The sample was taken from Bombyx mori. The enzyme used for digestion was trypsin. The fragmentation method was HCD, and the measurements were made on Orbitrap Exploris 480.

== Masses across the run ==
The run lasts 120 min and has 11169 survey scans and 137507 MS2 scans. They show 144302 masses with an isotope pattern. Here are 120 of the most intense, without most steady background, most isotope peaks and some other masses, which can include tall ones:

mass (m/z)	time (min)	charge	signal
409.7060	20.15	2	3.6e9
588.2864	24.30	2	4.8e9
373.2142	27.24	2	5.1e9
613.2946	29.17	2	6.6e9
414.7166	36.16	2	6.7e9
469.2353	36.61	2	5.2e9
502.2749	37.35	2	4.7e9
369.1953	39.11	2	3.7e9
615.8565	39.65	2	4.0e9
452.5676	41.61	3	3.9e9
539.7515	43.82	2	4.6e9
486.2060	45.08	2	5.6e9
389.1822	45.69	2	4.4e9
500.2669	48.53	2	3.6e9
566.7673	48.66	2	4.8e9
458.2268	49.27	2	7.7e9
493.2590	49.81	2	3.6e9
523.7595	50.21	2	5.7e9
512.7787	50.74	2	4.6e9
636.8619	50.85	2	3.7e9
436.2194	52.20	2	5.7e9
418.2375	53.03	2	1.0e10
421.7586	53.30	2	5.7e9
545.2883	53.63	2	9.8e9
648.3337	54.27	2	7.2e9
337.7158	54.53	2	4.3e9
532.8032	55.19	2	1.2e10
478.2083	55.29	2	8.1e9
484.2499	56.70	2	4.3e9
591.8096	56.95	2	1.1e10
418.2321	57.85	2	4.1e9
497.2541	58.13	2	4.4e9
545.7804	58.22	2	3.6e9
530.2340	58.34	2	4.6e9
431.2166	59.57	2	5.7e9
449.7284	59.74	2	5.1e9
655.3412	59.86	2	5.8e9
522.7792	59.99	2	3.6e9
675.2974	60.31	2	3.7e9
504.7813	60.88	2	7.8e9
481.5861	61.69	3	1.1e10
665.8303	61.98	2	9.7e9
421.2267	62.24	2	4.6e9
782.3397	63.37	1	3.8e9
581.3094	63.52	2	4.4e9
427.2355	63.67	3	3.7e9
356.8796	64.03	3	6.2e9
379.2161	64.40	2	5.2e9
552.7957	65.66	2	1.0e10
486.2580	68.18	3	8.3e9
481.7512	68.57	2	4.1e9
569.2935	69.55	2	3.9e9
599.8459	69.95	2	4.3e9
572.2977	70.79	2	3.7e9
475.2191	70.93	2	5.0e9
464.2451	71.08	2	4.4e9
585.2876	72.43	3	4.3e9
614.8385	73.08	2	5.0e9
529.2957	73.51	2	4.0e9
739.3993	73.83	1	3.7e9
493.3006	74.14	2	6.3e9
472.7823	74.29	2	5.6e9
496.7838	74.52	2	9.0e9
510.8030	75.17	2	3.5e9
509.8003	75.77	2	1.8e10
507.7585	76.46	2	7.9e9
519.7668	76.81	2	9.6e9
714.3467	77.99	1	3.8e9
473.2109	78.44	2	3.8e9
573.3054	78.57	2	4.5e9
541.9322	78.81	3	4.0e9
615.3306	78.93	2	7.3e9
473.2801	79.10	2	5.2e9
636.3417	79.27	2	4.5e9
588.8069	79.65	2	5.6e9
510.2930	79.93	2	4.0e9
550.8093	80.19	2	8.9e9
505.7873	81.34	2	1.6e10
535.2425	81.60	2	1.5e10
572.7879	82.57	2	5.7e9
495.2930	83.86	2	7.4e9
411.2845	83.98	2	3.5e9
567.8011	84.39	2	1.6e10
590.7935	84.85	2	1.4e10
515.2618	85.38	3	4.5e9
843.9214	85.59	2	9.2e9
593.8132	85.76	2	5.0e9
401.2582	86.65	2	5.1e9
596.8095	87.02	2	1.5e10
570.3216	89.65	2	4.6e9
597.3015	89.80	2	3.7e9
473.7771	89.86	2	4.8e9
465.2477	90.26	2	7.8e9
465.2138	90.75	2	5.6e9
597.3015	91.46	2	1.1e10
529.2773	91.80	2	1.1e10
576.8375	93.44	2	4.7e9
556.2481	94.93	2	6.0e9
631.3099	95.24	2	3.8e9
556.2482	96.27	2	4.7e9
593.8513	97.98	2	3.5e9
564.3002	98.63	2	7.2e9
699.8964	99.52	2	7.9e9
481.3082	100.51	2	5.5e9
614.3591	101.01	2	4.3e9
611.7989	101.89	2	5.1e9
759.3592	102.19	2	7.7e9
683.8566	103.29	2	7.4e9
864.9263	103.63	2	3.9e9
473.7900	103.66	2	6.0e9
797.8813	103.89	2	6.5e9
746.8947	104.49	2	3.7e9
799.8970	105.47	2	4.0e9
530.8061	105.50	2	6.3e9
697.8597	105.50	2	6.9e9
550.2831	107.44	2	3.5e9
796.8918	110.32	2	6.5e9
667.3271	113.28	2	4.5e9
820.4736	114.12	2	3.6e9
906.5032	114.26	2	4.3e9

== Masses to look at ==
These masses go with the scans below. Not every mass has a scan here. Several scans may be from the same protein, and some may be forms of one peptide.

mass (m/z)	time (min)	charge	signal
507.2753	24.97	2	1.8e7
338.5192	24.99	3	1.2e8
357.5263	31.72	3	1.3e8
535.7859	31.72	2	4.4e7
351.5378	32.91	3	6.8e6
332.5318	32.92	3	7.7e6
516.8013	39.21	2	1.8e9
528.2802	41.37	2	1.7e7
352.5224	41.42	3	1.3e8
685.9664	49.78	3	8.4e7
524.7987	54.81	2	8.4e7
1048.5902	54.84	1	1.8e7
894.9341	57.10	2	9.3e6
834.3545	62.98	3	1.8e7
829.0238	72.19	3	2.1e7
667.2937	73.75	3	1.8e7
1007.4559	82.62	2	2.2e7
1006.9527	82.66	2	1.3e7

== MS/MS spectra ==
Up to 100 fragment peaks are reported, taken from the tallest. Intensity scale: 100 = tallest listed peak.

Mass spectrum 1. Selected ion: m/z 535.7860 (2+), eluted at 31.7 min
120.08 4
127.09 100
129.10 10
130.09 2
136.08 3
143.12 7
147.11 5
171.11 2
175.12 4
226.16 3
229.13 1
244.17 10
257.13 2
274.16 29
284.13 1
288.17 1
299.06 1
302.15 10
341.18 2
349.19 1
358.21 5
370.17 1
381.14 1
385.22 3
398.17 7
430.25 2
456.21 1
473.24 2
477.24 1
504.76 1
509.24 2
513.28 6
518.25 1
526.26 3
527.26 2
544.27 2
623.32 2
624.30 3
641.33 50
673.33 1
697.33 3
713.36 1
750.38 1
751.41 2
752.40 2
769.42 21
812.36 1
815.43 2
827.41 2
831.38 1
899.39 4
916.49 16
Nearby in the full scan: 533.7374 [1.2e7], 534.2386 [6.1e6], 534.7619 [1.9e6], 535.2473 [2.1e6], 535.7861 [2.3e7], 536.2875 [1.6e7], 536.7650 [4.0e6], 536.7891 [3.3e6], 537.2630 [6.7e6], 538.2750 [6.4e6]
Rank 1: (cam)-PFKPADNPK
P(correct): 0.85
Next best: n/a
Protein: Muscle LIM protein (692826, Q2F677)
Identified fragments: 120.08 imm F, 127.09 a1, 129.10 y1-H2O, 130.09 y1-NH3, 147.11 y1, 226.16 y2-H2O, 244.17 y2, 274.16 a2, 284.13 internal PAD, 302.15 b2, 341.18 y3-NH3, 358.21 y3, 398.17 internal PADN, 430.25 b3, 456.21 y4-NH3, 473.24 y4, 526.26 y5-H2O, 544.27 y5, 623.32 y6-H2O, 624.30 y6-NH3, 641.33 y6, 713.36 b6, 751.41 y7-H2O, 752.40 y7-NH3, 769.42 y7, 827.41 b7, 916.49 y8

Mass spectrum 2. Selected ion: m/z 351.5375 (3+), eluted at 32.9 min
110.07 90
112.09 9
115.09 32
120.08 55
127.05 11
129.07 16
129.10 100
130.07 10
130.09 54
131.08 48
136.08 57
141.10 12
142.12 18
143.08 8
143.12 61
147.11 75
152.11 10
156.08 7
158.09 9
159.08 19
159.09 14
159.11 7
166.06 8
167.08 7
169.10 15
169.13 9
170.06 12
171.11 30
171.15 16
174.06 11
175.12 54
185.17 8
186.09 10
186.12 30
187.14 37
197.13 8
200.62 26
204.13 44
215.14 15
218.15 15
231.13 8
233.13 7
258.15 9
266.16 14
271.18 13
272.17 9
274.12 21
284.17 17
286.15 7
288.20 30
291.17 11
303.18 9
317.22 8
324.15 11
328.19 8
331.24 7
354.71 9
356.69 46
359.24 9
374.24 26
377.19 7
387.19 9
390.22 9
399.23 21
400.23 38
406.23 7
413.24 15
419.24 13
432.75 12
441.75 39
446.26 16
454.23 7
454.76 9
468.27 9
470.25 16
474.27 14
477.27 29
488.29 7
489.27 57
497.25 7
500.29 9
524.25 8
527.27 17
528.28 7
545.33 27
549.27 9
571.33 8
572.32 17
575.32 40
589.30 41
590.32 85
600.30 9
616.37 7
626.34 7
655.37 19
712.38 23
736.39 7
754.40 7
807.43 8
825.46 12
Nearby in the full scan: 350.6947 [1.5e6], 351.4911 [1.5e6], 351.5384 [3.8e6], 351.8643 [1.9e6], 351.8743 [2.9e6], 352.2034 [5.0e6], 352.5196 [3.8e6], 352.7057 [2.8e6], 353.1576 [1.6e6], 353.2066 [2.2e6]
Rank 1: VAGGLK(cam)WHK
P(correct): 0.75
Next best: n/a
Protein: Muscle LIM protein (692826, Q2F677), if the peptide is right
Identified fragments: 110.07 imm H, 129.10 y1-H2O, 130.09 y1-NH3, 143.12 a2, 147.11 y1, 159.09 imm W, 171.11 b2, 186.09 internal AGG, 266.16 y2-H2O, 284.17 y2, 328.19 y4++, 413.24 y6++, 441.75 y7++, 470.25 y3, 477.27 y8++, 655.37 y4

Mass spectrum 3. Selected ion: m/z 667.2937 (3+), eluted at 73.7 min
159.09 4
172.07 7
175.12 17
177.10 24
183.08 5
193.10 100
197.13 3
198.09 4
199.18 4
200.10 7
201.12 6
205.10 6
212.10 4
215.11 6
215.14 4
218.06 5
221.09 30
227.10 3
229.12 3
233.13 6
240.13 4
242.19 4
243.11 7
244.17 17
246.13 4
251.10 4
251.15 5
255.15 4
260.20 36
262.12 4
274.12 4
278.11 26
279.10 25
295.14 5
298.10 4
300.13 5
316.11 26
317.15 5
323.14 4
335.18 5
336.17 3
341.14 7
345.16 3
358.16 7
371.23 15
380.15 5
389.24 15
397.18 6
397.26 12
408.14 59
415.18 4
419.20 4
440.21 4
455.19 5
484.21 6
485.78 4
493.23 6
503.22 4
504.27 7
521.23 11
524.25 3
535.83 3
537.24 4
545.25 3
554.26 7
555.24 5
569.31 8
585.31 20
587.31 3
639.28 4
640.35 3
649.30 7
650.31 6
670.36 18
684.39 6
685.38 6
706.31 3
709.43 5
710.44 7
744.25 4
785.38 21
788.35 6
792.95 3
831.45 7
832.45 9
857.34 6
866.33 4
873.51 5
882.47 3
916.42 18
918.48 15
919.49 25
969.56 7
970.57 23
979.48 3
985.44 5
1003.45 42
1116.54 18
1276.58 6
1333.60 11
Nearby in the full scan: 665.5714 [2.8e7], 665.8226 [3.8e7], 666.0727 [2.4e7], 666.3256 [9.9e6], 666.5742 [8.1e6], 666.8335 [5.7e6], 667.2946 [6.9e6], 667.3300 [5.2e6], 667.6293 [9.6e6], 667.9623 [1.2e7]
Rank 1: GYGFGGGAGC(cam)LSMDTGDHLK
P(correct): 0.99
Next best: n/a
Protein: Muscle LIM protein (692826, Q2F677)
Identified fragments: 172.07 internal GGG, 193.10 a2, 221.09 b2, 242.19 y2-H2O, 243.11 internal GGGA, 260.20 y2, 262.12 internal GFG, 278.11 b3, 397.26 y3, 569.31 y5, 670.36 y6, 785.38 y7, 788.35 y16++, 866.33 b10-H2O, 916.42 y8, 985.44 y9-H2O, 1003.45 y9, 1116.54 y10, 1276.58 y11, 1333.60 y12

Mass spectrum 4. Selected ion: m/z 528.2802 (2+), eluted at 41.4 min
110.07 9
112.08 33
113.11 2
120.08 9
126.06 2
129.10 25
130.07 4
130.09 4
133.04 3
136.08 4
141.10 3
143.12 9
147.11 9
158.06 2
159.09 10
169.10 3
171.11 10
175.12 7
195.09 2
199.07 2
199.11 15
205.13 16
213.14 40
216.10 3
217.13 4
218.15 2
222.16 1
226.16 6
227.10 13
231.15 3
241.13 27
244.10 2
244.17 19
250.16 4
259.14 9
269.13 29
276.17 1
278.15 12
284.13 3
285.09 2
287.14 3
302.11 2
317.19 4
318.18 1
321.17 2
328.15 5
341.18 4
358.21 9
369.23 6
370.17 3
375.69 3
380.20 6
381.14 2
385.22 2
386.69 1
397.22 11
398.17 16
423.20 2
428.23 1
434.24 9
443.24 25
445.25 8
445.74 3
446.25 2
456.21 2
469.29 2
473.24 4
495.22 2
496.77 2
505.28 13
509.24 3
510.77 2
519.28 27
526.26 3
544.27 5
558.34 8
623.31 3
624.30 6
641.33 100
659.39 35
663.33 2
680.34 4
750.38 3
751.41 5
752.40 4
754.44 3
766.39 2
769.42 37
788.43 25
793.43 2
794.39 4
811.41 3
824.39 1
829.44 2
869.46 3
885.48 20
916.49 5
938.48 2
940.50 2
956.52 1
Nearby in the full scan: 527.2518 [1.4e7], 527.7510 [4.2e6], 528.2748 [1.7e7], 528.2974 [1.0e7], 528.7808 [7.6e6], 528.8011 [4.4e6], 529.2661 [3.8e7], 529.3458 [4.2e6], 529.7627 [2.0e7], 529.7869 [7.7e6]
Against scan 1, the neutral mass is about 15.01 Da lighter. Recurring here: scan 1's y1, y2, y3, y4, y5, y6, y7 and y8. Moved by the same mass: scan 1's b2 to 287.14.
Rank 1: (ac)-PFKPADNPK
P(correct): 0.99
Next best: n/a
Protein: Muscle LIM protein (692826, Q2F677)
Identified fragments: 112.08 a1, 120.08 imm F, 129.10 y1-H2O, 130.09 y1-NH3, 141.10 internal PA-CO, 147.11 y1, 169.10 internal PA, 226.16 y2-H2O, 244.17 y2, 259.14 a2, 269.13 b2-H2O, 284.13 internal PAD, 287.14 b2, 321.17 y6++, 341.18 y3-NH3, 358.21 y3, 385.22 y7++, 397.22 b3-H2O, 398.17 internal PADN, 456.21 y4-NH3, 473.24 y4, 519.28 parent-H2O++, 526.26 y5-H2O, 544.27 y5, 623.31 y6-H2O, 624.30 y6-NH3, 641.33 y6, 680.34 b6-H2O, 751.41 y7-H2O, 769.42 y7, 794.39 b7-H2O, 916.49 y8
Likely also present: VAPETLQAAR, 2+, precursor 528.30. Ions: 171.11 b2, 175.12 y1, 445.25 y4, 558.34 y5, 659.39 y6, 788.43 y7, 885.48 y8, 956.52 y9

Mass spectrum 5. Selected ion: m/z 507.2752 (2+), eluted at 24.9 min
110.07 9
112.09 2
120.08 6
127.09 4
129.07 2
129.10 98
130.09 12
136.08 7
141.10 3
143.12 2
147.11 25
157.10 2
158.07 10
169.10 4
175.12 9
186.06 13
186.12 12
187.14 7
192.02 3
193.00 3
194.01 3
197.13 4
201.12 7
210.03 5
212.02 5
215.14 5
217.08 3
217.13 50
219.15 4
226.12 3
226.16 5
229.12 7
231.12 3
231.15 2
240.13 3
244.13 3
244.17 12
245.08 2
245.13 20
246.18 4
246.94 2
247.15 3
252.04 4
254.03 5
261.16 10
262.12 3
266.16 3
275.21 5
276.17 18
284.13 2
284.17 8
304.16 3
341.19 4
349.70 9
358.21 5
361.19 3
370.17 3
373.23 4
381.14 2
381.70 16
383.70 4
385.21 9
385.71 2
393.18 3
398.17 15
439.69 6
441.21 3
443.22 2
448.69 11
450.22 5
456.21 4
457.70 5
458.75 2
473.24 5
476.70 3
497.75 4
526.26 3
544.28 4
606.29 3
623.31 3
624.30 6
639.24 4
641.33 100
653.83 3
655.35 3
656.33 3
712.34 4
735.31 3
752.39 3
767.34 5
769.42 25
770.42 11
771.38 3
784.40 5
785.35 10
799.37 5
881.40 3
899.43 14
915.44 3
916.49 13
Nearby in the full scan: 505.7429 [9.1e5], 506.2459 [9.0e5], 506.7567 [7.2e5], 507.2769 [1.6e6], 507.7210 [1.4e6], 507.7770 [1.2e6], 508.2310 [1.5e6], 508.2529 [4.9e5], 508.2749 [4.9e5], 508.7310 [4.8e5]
Relative to scan 1, this peptide measures about 57.02 Da lighter. Shared peaks include scan 1's y1, y2, y3, y4, y5, y6, y7 and y8. Moved by the same mass: that scan's b2 to 245.13, b3 to 373.23, b6 to 656.33.
Rank 1: PFKPADNPK
P(correct): 0.99
Next best: n/a
Protein: Muscle LIM protein (692826, Q2F677)
Identified fragments: 120.08 imm F, 129.10 y1-H2O, 130.09 y1-NH3, 147.11 y1, 217.13 a2, 226.16 y2-H2O, 244.17 y2, 245.13 b2, 341.19 y3-NH3, 358.21 y3, 373.23 b3, 385.21 y7++, 398.17 internal PADN, 456.21 y4-NH3, 458.75 y8++, 473.24 y4, 526.26 y5-H2O, 544.28 y5, 623.31 y6-H2O, 624.30 y6-NH3, 641.33 y6, 656.33 b6, 752.39 y7-NH3, 769.42 y7, 916.49 y8

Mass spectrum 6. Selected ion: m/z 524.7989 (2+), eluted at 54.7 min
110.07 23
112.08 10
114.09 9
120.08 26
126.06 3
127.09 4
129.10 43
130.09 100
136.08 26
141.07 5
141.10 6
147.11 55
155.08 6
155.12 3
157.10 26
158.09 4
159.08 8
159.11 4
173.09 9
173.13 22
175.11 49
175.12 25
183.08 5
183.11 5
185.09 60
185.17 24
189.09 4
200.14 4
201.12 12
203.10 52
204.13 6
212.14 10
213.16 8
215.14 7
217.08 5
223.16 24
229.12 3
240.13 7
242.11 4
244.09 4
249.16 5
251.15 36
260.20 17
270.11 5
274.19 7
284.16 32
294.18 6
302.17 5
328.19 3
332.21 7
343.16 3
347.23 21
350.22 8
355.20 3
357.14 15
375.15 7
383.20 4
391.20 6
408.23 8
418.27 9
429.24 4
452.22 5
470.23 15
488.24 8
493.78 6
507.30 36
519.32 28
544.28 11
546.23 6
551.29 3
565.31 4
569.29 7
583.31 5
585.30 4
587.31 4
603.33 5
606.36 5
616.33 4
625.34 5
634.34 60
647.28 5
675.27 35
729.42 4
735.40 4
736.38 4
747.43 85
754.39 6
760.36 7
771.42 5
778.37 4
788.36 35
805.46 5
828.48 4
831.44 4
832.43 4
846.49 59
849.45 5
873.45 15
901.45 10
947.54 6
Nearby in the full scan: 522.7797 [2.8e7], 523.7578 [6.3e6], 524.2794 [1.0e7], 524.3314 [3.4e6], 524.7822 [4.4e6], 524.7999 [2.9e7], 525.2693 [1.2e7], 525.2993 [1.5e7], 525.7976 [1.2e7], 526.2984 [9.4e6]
Rank 1: TTVIDTASIK
P(correct): 0.99
Next best: n/a
Protein: Muscle LIM protein (692826, Q2F677)
Identified fragments: 129.10 y1-H2O, 130.09 y1-NH3, 141.07 internal AS-H2O, 147.11 y1, 155.08 internal TA-H2O, 159.08 internal AS, 173.09 internal TA, 173.13 internal TV-CO, 175.11 a2, 183.11 internal TV-H2O, 185.09 b2-H2O, 185.17 internal VI-CO, 189.09 internal DT-CO, 201.12 internal TV, 203.10 b2, 213.16 internal VI, 217.08 internal DT, 229.12 internal ID, 260.20 y2, 284.16 b3-H2O, 302.17 b3, 328.19 internal VID, 347.23 y3, 375.15 internal DTAS, 418.27 y4, 429.24 internal TVID, 519.32 y5, 616.33 y6-H2O, 634.34 y6, 729.42 y7-H2O, 747.43 y7, 828.48 y8-H2O, 846.49 y8, 947.54 y9

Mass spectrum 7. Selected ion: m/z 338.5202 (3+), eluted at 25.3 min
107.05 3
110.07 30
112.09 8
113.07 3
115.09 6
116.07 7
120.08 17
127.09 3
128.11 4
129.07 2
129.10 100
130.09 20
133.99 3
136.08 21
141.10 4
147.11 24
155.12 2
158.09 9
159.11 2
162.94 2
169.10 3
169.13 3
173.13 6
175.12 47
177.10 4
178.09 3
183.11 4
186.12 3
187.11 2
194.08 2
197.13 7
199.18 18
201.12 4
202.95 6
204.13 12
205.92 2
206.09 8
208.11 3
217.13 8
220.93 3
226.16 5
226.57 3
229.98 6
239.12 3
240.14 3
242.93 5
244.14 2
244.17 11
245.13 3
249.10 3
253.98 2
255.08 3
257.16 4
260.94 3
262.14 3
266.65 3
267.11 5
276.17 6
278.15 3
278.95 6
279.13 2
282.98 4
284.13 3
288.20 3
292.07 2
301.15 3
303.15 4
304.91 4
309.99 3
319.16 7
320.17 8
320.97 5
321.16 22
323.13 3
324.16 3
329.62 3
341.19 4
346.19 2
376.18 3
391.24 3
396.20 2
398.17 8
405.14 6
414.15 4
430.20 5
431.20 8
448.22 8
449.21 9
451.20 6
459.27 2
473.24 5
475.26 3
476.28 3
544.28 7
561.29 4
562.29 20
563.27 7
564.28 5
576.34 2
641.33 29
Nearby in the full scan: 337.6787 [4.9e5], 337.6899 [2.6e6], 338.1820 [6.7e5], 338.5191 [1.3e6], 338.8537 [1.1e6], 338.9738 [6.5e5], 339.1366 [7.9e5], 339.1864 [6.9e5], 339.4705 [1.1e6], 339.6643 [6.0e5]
The same neutral mass as scan 5, at another charge and at about the same time. Shared peaks include that scan's b2, y1, y2, y4, y5 and y6.
Rank 1: PFKPADNPK
P(correct): 0.98
Next best: n/a
Protein: Muscle LIM protein (692826, Q2F677)
Identified fragments: 120.08 imm F, 129.10 y1-H2O, 130.09 y1-NH3, 147.11 y1, 217.13 a2, 226.16 y2-H2O, 244.17 y2, 245.13 b2, 341.19 y3-NH3, 473.24 y4, 544.28 y5, 641.33 y6

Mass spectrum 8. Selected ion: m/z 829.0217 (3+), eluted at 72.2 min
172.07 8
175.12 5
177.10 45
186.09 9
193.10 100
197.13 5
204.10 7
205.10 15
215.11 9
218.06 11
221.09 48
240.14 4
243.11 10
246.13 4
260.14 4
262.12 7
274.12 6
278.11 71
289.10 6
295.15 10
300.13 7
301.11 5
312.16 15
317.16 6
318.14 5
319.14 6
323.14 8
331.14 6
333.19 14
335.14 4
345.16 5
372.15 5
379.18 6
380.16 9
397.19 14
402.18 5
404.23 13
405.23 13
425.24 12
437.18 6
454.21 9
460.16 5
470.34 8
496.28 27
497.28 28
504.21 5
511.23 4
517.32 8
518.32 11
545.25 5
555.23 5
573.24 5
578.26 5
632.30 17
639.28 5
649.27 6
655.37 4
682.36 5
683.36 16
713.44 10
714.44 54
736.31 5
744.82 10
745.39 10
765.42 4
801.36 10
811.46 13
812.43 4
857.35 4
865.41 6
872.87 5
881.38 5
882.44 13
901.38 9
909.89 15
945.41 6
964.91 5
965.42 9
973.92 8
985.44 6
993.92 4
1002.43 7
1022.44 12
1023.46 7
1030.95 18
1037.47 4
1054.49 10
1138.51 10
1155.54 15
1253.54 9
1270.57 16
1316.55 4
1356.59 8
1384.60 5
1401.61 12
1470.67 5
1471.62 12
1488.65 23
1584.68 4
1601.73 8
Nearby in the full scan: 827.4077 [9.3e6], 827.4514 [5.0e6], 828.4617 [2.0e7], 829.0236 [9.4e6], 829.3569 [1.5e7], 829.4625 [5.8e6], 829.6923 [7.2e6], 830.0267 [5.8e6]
Compared with scan 3, the neutral mass is about 485.18 Da heavier. Shared peaks include that scan's b2 and b3. Moved by the same mass: that scan's y2 to 745.39 (y8 here), y3 to 882.44 (y9 here), y5 to 1054.49 (y11 here), y6 to 1155.54 (y12 here), y7 to 1270.57 (y13 here).
Rank 1: GYGFGGGAGC(cam)LSMDTGDHLKGENAGG
P(correct): 0.99
Next best: n/a
Protein: Muscle LIM protein (692826, Q2F677)
Identified fragments: 172.07 internal GGG, 177.10 internal GF-CO, 186.09 y3-H2O, 193.10 a2, 204.10 y3, 205.10 internal GF, 218.06 internal GC(cam), 221.09 b2, 243.11 internal NAG, 246.13 internal C(cam)L-CO, 262.12 internal GFG, 274.12 internal C(cam)L, 278.11 b3, 289.10 internal AGC(cam), 300.13 y4-H2O, 301.11 y4-NH3, 318.14 y4, 319.14 internal GFGG, 331.14 internal GC(cam)L, 372.15 internal GENA, 402.18 internal AGC(cam)L, 504.21 y6, 632.30 y7, 649.27 b8-H2O, 736.31 y15-NH3++, 744.82 y15++, 745.39 y8, 801.36 y16++, 865.41 y9-NH3, 872.87 y17-NH3++, 881.38 y17++, 882.44 y9, 901.38 y18-NH3++, 909.89 y18++, 945.41 y19++, 964.91 y20-H2O++, 965.42 y20-NH3++, 973.92 y20++, 993.92 y21-NH3++, 1002.43 y21++, 1022.44 y22-NH3++, 1030.95 y22++, 1037.47 y11-NH3, 1054.49 y11, 1138.51 y12-NH3, 1155.54 y12, 1253.54 y13-NH3, 1270.57 y13, 1384.60 y14-NH3, 1401.61 y14, 1471.62 y15-NH3, 1488.65 y15, 1584.68 y16-NH3, 1601.73 y16

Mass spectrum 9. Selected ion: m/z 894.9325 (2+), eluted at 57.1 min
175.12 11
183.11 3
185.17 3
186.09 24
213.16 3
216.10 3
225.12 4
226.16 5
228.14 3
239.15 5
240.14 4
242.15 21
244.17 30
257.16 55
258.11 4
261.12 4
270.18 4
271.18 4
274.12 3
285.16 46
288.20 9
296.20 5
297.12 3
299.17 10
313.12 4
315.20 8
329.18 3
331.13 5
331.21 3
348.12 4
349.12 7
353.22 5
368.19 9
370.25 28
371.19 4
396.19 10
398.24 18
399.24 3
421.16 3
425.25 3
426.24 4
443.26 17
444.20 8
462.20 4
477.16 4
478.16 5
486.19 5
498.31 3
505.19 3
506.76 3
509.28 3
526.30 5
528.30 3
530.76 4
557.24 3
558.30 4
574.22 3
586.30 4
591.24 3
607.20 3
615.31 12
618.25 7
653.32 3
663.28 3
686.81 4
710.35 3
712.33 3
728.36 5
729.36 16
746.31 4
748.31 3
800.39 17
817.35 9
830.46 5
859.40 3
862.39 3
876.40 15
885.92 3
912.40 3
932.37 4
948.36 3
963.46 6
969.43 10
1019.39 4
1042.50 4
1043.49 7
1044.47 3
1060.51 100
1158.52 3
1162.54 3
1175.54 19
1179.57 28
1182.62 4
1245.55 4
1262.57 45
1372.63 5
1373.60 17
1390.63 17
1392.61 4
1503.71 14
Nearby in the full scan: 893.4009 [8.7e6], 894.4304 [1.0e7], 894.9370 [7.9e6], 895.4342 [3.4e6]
Rank 1: GAGVLQSDPYANGDQAPK as its M+1 isotope
P(correct): 0.99
Next best: n/a
Protein: Muscle LIM protein (692826, Q2F677)
Identified fragments: 185.17 internal VL-CO, 186.09 b3, 213.16 internal VL, 216.10 internal QS, 226.16 y2-H2O, 228.14 internal AGV, 242.15 internal LQ, 244.17 y2, 257.16 a4, 261.12 internal PY, 270.18 internal GVL, 285.16 b4, 313.12 internal QSD-H2O, 315.20 y3, 329.18 internal LQS, 331.13 internal QSD, 370.25 a5, 398.24 b5, 425.25 y4-H2O, 426.24 y4-NH3, 443.26 y4, 498.31 a6, 509.28 b6-NH3, 526.30 b6, 530.76 y10++, 615.31 y6, 618.25 internal PYANGD, 686.81 y13-H2O++, 710.35 b8-H2O, 712.33 y7-NH3, 728.36 b8, 729.36 y7, 800.39 y8, 885.92 parent-NH3++, 963.46 y9, 1043.49 y10-NH3, 1060.51 y10, 1175.54 y11, 1245.55 y12-NH3, 1262.57 y12, 1373.60 y13-NH3, 1390.63 y13, 1503.71 y14

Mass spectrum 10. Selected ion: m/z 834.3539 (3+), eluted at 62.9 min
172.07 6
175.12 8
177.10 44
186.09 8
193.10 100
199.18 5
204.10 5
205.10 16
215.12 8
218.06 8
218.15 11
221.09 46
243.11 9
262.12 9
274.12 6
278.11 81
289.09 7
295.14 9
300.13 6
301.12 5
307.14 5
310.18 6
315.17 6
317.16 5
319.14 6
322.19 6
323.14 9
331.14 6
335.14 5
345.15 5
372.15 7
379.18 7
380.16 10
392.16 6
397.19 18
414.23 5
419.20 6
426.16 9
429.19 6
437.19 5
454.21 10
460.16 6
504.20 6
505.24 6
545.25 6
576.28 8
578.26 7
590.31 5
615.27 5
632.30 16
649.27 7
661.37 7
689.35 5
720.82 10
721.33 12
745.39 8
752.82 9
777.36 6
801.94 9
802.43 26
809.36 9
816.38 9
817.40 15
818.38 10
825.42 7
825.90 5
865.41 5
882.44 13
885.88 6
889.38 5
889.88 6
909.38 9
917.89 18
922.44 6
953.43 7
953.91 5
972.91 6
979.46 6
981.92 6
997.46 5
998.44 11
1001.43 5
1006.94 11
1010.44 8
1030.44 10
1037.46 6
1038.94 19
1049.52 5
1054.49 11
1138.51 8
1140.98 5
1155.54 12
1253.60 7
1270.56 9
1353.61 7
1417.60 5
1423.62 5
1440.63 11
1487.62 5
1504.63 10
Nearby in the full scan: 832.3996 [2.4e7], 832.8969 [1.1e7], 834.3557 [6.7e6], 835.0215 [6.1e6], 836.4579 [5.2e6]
Compared with scan 8, this peptide measures about 16.00 Da heavier. Shared peaks include scan 8's y3, y6, y7, y8, y9, y11, y12 and y13. Shifted by that mass, divided by the ion's charge: scan 8's y14 to 1417.60, y15 to 1504.63, y15++ to 752.82, y16++ to 809.36, y17++ to 889.38.
Rank 1: GYGFGGGAGC(cam)LSM(ox)DTGDHLKGENAGG
P(correct): 0.99
Next best: n/a
Protein: Muscle LIM protein (692826, Q2F677)
Identified fragments: 172.07 internal GGG, 177.10 internal GF-CO, 186.09 y3-H2O, 193.10 a2, 204.10 y3, 205.10 internal GF, 218.06 internal GC(cam), 221.09 b2, 243.11 internal NAG, 262.12 internal GFG, 274.12 internal C(cam)L, 278.11 b3, 289.09 internal AGC(cam), 300.13 y4-H2O, 301.12 y4-NH3, 315.17 internal KGE, 319.14 internal GFGG, 331.14 internal GC(cam)L, 372.15 internal GENA, 504.20 y6, 615.27 y7-NH3, 632.30 y7, 649.27 b8-H2O, 720.82 y15-CH4SO++, 745.39 y8, 752.82 y15++, 777.36 y16-CH4SO++, 809.36 y16++, 865.41 y9-NH3, 882.44 y9, 889.38 y17++, 889.88 y17++ isotope, 909.38 y18-NH3++, 917.89 y18++, 972.91 y20-H2O++, 979.46 y10-H2O, 981.92 y20++, 997.46 y10, 1001.43 y21-H2O++, 1006.94 y22-CH4SO++, 1010.44 y21++, 1030.44 y22-NH3++, 1037.46 y11-NH3, 1038.94 y22++, 1054.49 y11, 1138.51 y12-NH3, 1140.98 y24++, 1155.54 y12, 1270.56 y13, 1353.61 y14-CH4SO, 1417.60 y14, 1440.63 y15-CH4SO, 1487.62 y15-NH3, 1504.63 y15

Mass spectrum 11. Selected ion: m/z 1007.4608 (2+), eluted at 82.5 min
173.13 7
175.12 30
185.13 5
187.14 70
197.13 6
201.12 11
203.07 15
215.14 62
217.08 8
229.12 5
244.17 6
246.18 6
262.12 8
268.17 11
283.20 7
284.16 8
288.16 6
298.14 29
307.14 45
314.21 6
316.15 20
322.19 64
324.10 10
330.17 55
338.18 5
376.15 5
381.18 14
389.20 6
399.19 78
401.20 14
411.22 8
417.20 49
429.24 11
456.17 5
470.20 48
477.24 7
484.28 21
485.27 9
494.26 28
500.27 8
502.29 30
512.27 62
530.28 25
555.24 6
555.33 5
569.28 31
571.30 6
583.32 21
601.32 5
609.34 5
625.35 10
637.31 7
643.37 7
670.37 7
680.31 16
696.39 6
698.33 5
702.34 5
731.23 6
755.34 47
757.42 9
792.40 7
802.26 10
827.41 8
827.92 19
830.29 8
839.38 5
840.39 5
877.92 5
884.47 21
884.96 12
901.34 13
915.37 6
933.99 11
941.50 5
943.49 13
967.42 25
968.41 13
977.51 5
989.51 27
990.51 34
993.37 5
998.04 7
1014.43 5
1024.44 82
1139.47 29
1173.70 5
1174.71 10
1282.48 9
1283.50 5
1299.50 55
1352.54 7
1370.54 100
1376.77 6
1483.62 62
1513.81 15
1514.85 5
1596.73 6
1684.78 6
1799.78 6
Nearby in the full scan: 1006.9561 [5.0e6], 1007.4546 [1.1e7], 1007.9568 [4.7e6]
Rank 1: TLDSIIAC(cam)DGPDGEVYC(cam)K as its M+1 isotope
P(correct): 0.90
Next best: n/a
Protein: Muscle LIM protein (692826, Q2F677)
Identified fragments: 173.13 internal SI-CO, 185.13 internal IA, 187.14 a2, 197.13 b2-H2O, 201.12 internal SI, 203.07 internal DS, 215.14 b2, 229.12 internal LD, 298.14 internal LDS-H2O, 307.14 y2, 314.21 internal SII, 316.15 internal LDS, 324.10 internal YC(cam), 330.17 b3, 389.20 a4, 399.19 b4-H2O, 417.20 b4, 429.24 internal LDSI, 470.20 y3, 502.29 a5, 512.27 b5-H2O, 530.28 b5, 569.28 y4, 625.35 b6-H2O, 643.37 b6, 680.31 y5-H2O, 696.39 b7-H2O, 698.33 y5, 755.34 y6, 967.42 y8, 1024.44 y9, 1139.47 y10, 1282.48 y11-NH3, 1299.50 y11, 1370.54 y12, 1483.62 y13

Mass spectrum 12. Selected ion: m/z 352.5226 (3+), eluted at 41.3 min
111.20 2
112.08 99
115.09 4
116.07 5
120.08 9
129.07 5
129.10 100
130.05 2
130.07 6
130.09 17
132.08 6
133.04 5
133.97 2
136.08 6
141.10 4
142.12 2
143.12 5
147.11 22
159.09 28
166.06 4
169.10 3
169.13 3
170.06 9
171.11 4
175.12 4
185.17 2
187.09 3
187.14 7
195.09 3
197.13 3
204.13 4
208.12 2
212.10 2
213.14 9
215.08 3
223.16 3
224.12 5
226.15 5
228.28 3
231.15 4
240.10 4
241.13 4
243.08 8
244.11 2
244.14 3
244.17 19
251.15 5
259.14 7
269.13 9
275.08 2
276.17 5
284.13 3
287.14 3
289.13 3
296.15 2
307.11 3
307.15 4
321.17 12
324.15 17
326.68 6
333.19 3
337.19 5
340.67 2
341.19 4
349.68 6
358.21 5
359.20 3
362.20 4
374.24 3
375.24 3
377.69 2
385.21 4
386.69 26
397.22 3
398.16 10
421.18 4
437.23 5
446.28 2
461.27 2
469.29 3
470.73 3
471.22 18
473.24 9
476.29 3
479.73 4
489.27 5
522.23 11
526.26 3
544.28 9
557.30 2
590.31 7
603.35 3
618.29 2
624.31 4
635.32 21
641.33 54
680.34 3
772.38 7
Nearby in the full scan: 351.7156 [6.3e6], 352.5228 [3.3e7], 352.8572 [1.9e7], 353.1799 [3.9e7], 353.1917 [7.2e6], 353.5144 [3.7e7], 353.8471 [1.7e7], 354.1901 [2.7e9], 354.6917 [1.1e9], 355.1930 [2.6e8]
The same neutral mass as scan 4, in a different charge state and at about the same time. Recurring here: scan 4's y1, y2, y3, y4, y5, y6, y6++ and y7++.
Rank 1: (ac)-PFKPADNPK
P(correct): 0.99
Next best: n/a
Protein: Muscle LIM protein (692826, Q2F677)
Identified fragments: 112.08 a1, 120.08 imm F, 129.10 y1-H2O, 130.09 y1-NH3, 147.11 y1, 208.12 b3++, 226.15 y2-H2O, 244.17 y2, 259.14 a2, 269.13 b2-H2O, 284.13 internal PAD, 287.14 b2, 321.17 y6++, 340.67 b6-H2O++, 341.19 y3-NH3, 349.68 b6++, 358.21 y3, 385.21 y7++, 397.22 b3-H2O, 398.16 internal PADN, 473.24 y4, 526.26 y5-H2O, 544.28 y5, 624.31 y6-NH3, 641.33 y6, 680.34 b6-H2O

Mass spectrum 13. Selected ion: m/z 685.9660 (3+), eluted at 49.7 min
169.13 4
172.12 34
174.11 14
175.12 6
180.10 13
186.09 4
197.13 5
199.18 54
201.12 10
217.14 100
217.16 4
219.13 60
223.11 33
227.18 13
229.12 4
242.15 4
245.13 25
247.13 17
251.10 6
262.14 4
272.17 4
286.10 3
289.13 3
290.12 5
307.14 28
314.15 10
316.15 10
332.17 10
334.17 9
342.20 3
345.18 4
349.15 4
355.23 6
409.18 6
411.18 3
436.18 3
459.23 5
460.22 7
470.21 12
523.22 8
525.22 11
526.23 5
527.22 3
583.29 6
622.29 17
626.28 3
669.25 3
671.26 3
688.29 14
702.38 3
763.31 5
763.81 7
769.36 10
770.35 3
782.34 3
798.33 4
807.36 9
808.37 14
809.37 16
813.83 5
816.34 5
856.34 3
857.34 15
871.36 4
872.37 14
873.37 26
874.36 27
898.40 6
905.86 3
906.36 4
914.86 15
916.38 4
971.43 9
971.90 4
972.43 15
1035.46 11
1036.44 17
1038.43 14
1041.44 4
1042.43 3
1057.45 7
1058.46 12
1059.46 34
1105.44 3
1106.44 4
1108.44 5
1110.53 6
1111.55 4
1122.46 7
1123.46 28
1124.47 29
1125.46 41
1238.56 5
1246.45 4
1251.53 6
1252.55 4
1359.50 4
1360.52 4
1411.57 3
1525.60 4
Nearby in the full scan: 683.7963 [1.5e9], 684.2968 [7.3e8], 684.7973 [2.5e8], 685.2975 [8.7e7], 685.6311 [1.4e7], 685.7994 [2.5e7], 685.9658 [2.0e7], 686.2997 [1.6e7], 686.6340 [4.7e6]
Rank 1: LLDSTNC(cam)SEHEGELYC(cam)K as its M+1 isotope
P(correct): 0.99
Next best: n/a
Protein: Muscle LIM protein (692826, Q2F677)
Identified fragments: 199.18 a2, 227.18 b2, 289.13 y2-H2O, 290.12 y2-NH3, 307.14 y2, 316.15 internal LDS, 342.20 b3, 470.21 y3, 583.29 y4, 763.31 y12++, 763.81 y12++ isotope, 769.36 y6, 813.83 y13++, 857.34 y14++, 873.37 b8-H2O, 874.36 b8-NH3, 898.40 y7, 905.86 y15-H2O++, 906.36 y15-NH3++, 914.86 y15++, 1035.46 y8, 1251.53 y10, 1411.57 y11, 1525.60 y12

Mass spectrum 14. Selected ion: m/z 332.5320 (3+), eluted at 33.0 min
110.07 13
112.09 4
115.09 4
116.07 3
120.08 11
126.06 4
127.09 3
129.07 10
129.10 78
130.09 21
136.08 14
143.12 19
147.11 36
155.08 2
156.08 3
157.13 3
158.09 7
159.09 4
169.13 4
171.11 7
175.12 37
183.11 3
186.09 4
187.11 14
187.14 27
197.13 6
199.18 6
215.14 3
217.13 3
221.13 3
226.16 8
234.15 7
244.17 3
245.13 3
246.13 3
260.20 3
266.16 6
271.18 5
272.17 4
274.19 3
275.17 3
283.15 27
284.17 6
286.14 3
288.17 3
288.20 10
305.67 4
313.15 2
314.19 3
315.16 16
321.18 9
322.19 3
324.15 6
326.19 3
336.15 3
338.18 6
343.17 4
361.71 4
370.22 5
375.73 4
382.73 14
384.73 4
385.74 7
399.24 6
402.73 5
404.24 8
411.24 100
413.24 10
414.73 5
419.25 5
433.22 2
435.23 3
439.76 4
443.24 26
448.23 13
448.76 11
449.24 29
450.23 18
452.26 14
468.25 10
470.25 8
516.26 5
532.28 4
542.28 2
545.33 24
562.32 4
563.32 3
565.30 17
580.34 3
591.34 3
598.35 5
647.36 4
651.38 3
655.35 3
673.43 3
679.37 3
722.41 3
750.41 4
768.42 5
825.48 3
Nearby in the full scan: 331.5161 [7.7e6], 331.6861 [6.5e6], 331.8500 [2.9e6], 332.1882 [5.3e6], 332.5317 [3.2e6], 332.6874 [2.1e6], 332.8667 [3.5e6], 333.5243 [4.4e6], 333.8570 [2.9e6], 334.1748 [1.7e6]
Rank 1: VAGGLKWHK
P(correct): 0.99
Next best: n/a
Protein: Muscle LIM protein (692826, Q2F677)
Identified fragments: 110.07 imm H, 129.10 y1-H2O, 130.09 y1-NH3, 143.12 a2, 147.11 y1, 159.09 imm W, 171.11 b2, 266.16 y2-H2O, 284.17 y2, 384.73 y6++, 413.24 y7++, 448.76 y8++, 470.25 y3, 580.34 y4-H2O, 598.35 y4, 825.48 y7

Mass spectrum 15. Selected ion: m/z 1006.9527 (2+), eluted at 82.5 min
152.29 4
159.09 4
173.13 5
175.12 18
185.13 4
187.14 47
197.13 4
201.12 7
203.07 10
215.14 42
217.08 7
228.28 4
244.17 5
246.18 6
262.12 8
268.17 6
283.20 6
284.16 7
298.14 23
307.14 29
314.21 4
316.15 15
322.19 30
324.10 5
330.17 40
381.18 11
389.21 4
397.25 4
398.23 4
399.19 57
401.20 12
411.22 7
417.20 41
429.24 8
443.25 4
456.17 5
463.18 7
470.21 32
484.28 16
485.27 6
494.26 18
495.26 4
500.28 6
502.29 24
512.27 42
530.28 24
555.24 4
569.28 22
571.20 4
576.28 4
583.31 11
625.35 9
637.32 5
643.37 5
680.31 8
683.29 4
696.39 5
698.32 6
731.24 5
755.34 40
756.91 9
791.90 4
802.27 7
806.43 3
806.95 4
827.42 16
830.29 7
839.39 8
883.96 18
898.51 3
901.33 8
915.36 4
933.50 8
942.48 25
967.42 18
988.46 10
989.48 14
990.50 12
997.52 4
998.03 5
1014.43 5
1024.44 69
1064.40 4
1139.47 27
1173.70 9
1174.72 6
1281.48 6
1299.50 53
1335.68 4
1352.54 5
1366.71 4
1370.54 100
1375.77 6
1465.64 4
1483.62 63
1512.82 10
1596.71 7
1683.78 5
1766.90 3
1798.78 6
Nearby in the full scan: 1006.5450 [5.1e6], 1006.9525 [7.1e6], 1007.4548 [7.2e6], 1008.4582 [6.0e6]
Rank 1: TLDSIIAC(cam)DGPDGEVYC(cam)K
P(correct): 0.99
Next best: n/a
Protein: Muscle LIM protein (692826, Q2F677)
Identified fragments: 173.13 internal SI-CO, 185.13 internal IA, 187.14 a2, 197.13 b2-H2O, 201.12 internal SI, 203.07 internal DS, 215.14 b2, 298.14 internal LDS-H2O, 307.14 y2, 314.21 internal SII, 316.15 internal LDS, 324.10 internal YC(cam), 330.17 b3, 389.21 a4, 399.19 b4-H2O, 417.20 b4, 429.24 internal LDSI, 470.21 y3, 502.29 a5, 512.27 b5-H2O, 530.28 b5, 569.28 y4, 625.35 b6-H2O, 643.37 b6, 680.31 y5-H2O, 696.39 b7-H2O, 698.32 y5, 755.34 y6, 967.42 y8, 1024.44 y9, 1139.47 y10, 1281.48 y11-H2O, 1299.50 y11, 1352.54 y12-H2O, 1370.54 y12, 1483.62 y13, 1596.71 y14, 1798.78 y16

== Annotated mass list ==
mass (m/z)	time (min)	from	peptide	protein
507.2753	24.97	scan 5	PFKPADNPK	Muscle LIM protein (Q2F677)
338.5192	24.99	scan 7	PFKPADNPK	Muscle LIM protein (Q2F677)
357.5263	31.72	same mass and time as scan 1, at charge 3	(cam)-PFKPADNPK	Muscle LIM protein (Q2F677)
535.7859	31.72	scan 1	(cam)-PFKPADNPK	Muscle LIM protein (Q2F677)
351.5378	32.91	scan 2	VAGGLK(cam)WHK (uncertain)	Muscle LIM protein (Q2F677), if the peptide is right
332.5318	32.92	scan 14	VAGGLKWHK	Muscle LIM protein (Q2F677)
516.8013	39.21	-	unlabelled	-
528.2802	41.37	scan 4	(ac)-PFKPADNPK	Muscle LIM protein (Q2F677)
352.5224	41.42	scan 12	(ac)-PFKPADNPK	Muscle LIM protein (Q2F677)
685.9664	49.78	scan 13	LLDSTNC(cam)SEHEGELYC(cam)K as its M+1 isotope	Muscle LIM protein (Q2F677)
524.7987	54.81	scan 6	TTVIDTASIK	Muscle LIM protein (Q2F677)
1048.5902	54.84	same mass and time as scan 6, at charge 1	TTVIDTASIK	Muscle LIM protein (Q2F677)
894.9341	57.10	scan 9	GAGVLQSDPYANGDQAPK as its M+1 isotope	Muscle LIM protein (Q2F677)
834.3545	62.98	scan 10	GYGFGGGAGC(cam)LSM(ox)DTGDHLKGENAGG	Muscle LIM protein (Q2F677)
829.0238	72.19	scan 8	GYGFGGGAGC(cam)LSMDTGDHLKGENAGG	Muscle LIM protein (Q2F677)
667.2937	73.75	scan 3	GYGFGGGAGC(cam)LSMDTGDHLK	Muscle LIM protein (Q2F677)
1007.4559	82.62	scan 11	TLDSIIAC(cam)DGPDGEVYC(cam)K as its M+1 isotope	Muscle LIM protein (Q2F677)
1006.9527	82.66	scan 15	TLDSIIAC(cam)DGPDGEVYC(cam)K	Muscle LIM protein (Q2F677)

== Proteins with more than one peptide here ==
- Scans 1, 3, 4, 5, 6, 7, 8, 9, 10, 11, 12, 13, 14 and 15: 8 peptides of Muscle LIM protein (692826, Q2F677). These scans cover residues 2-10, 25-33, 44-60, 71-96, 185-212 and 252-269 of its 494 residues. Scan 2 may belong here too.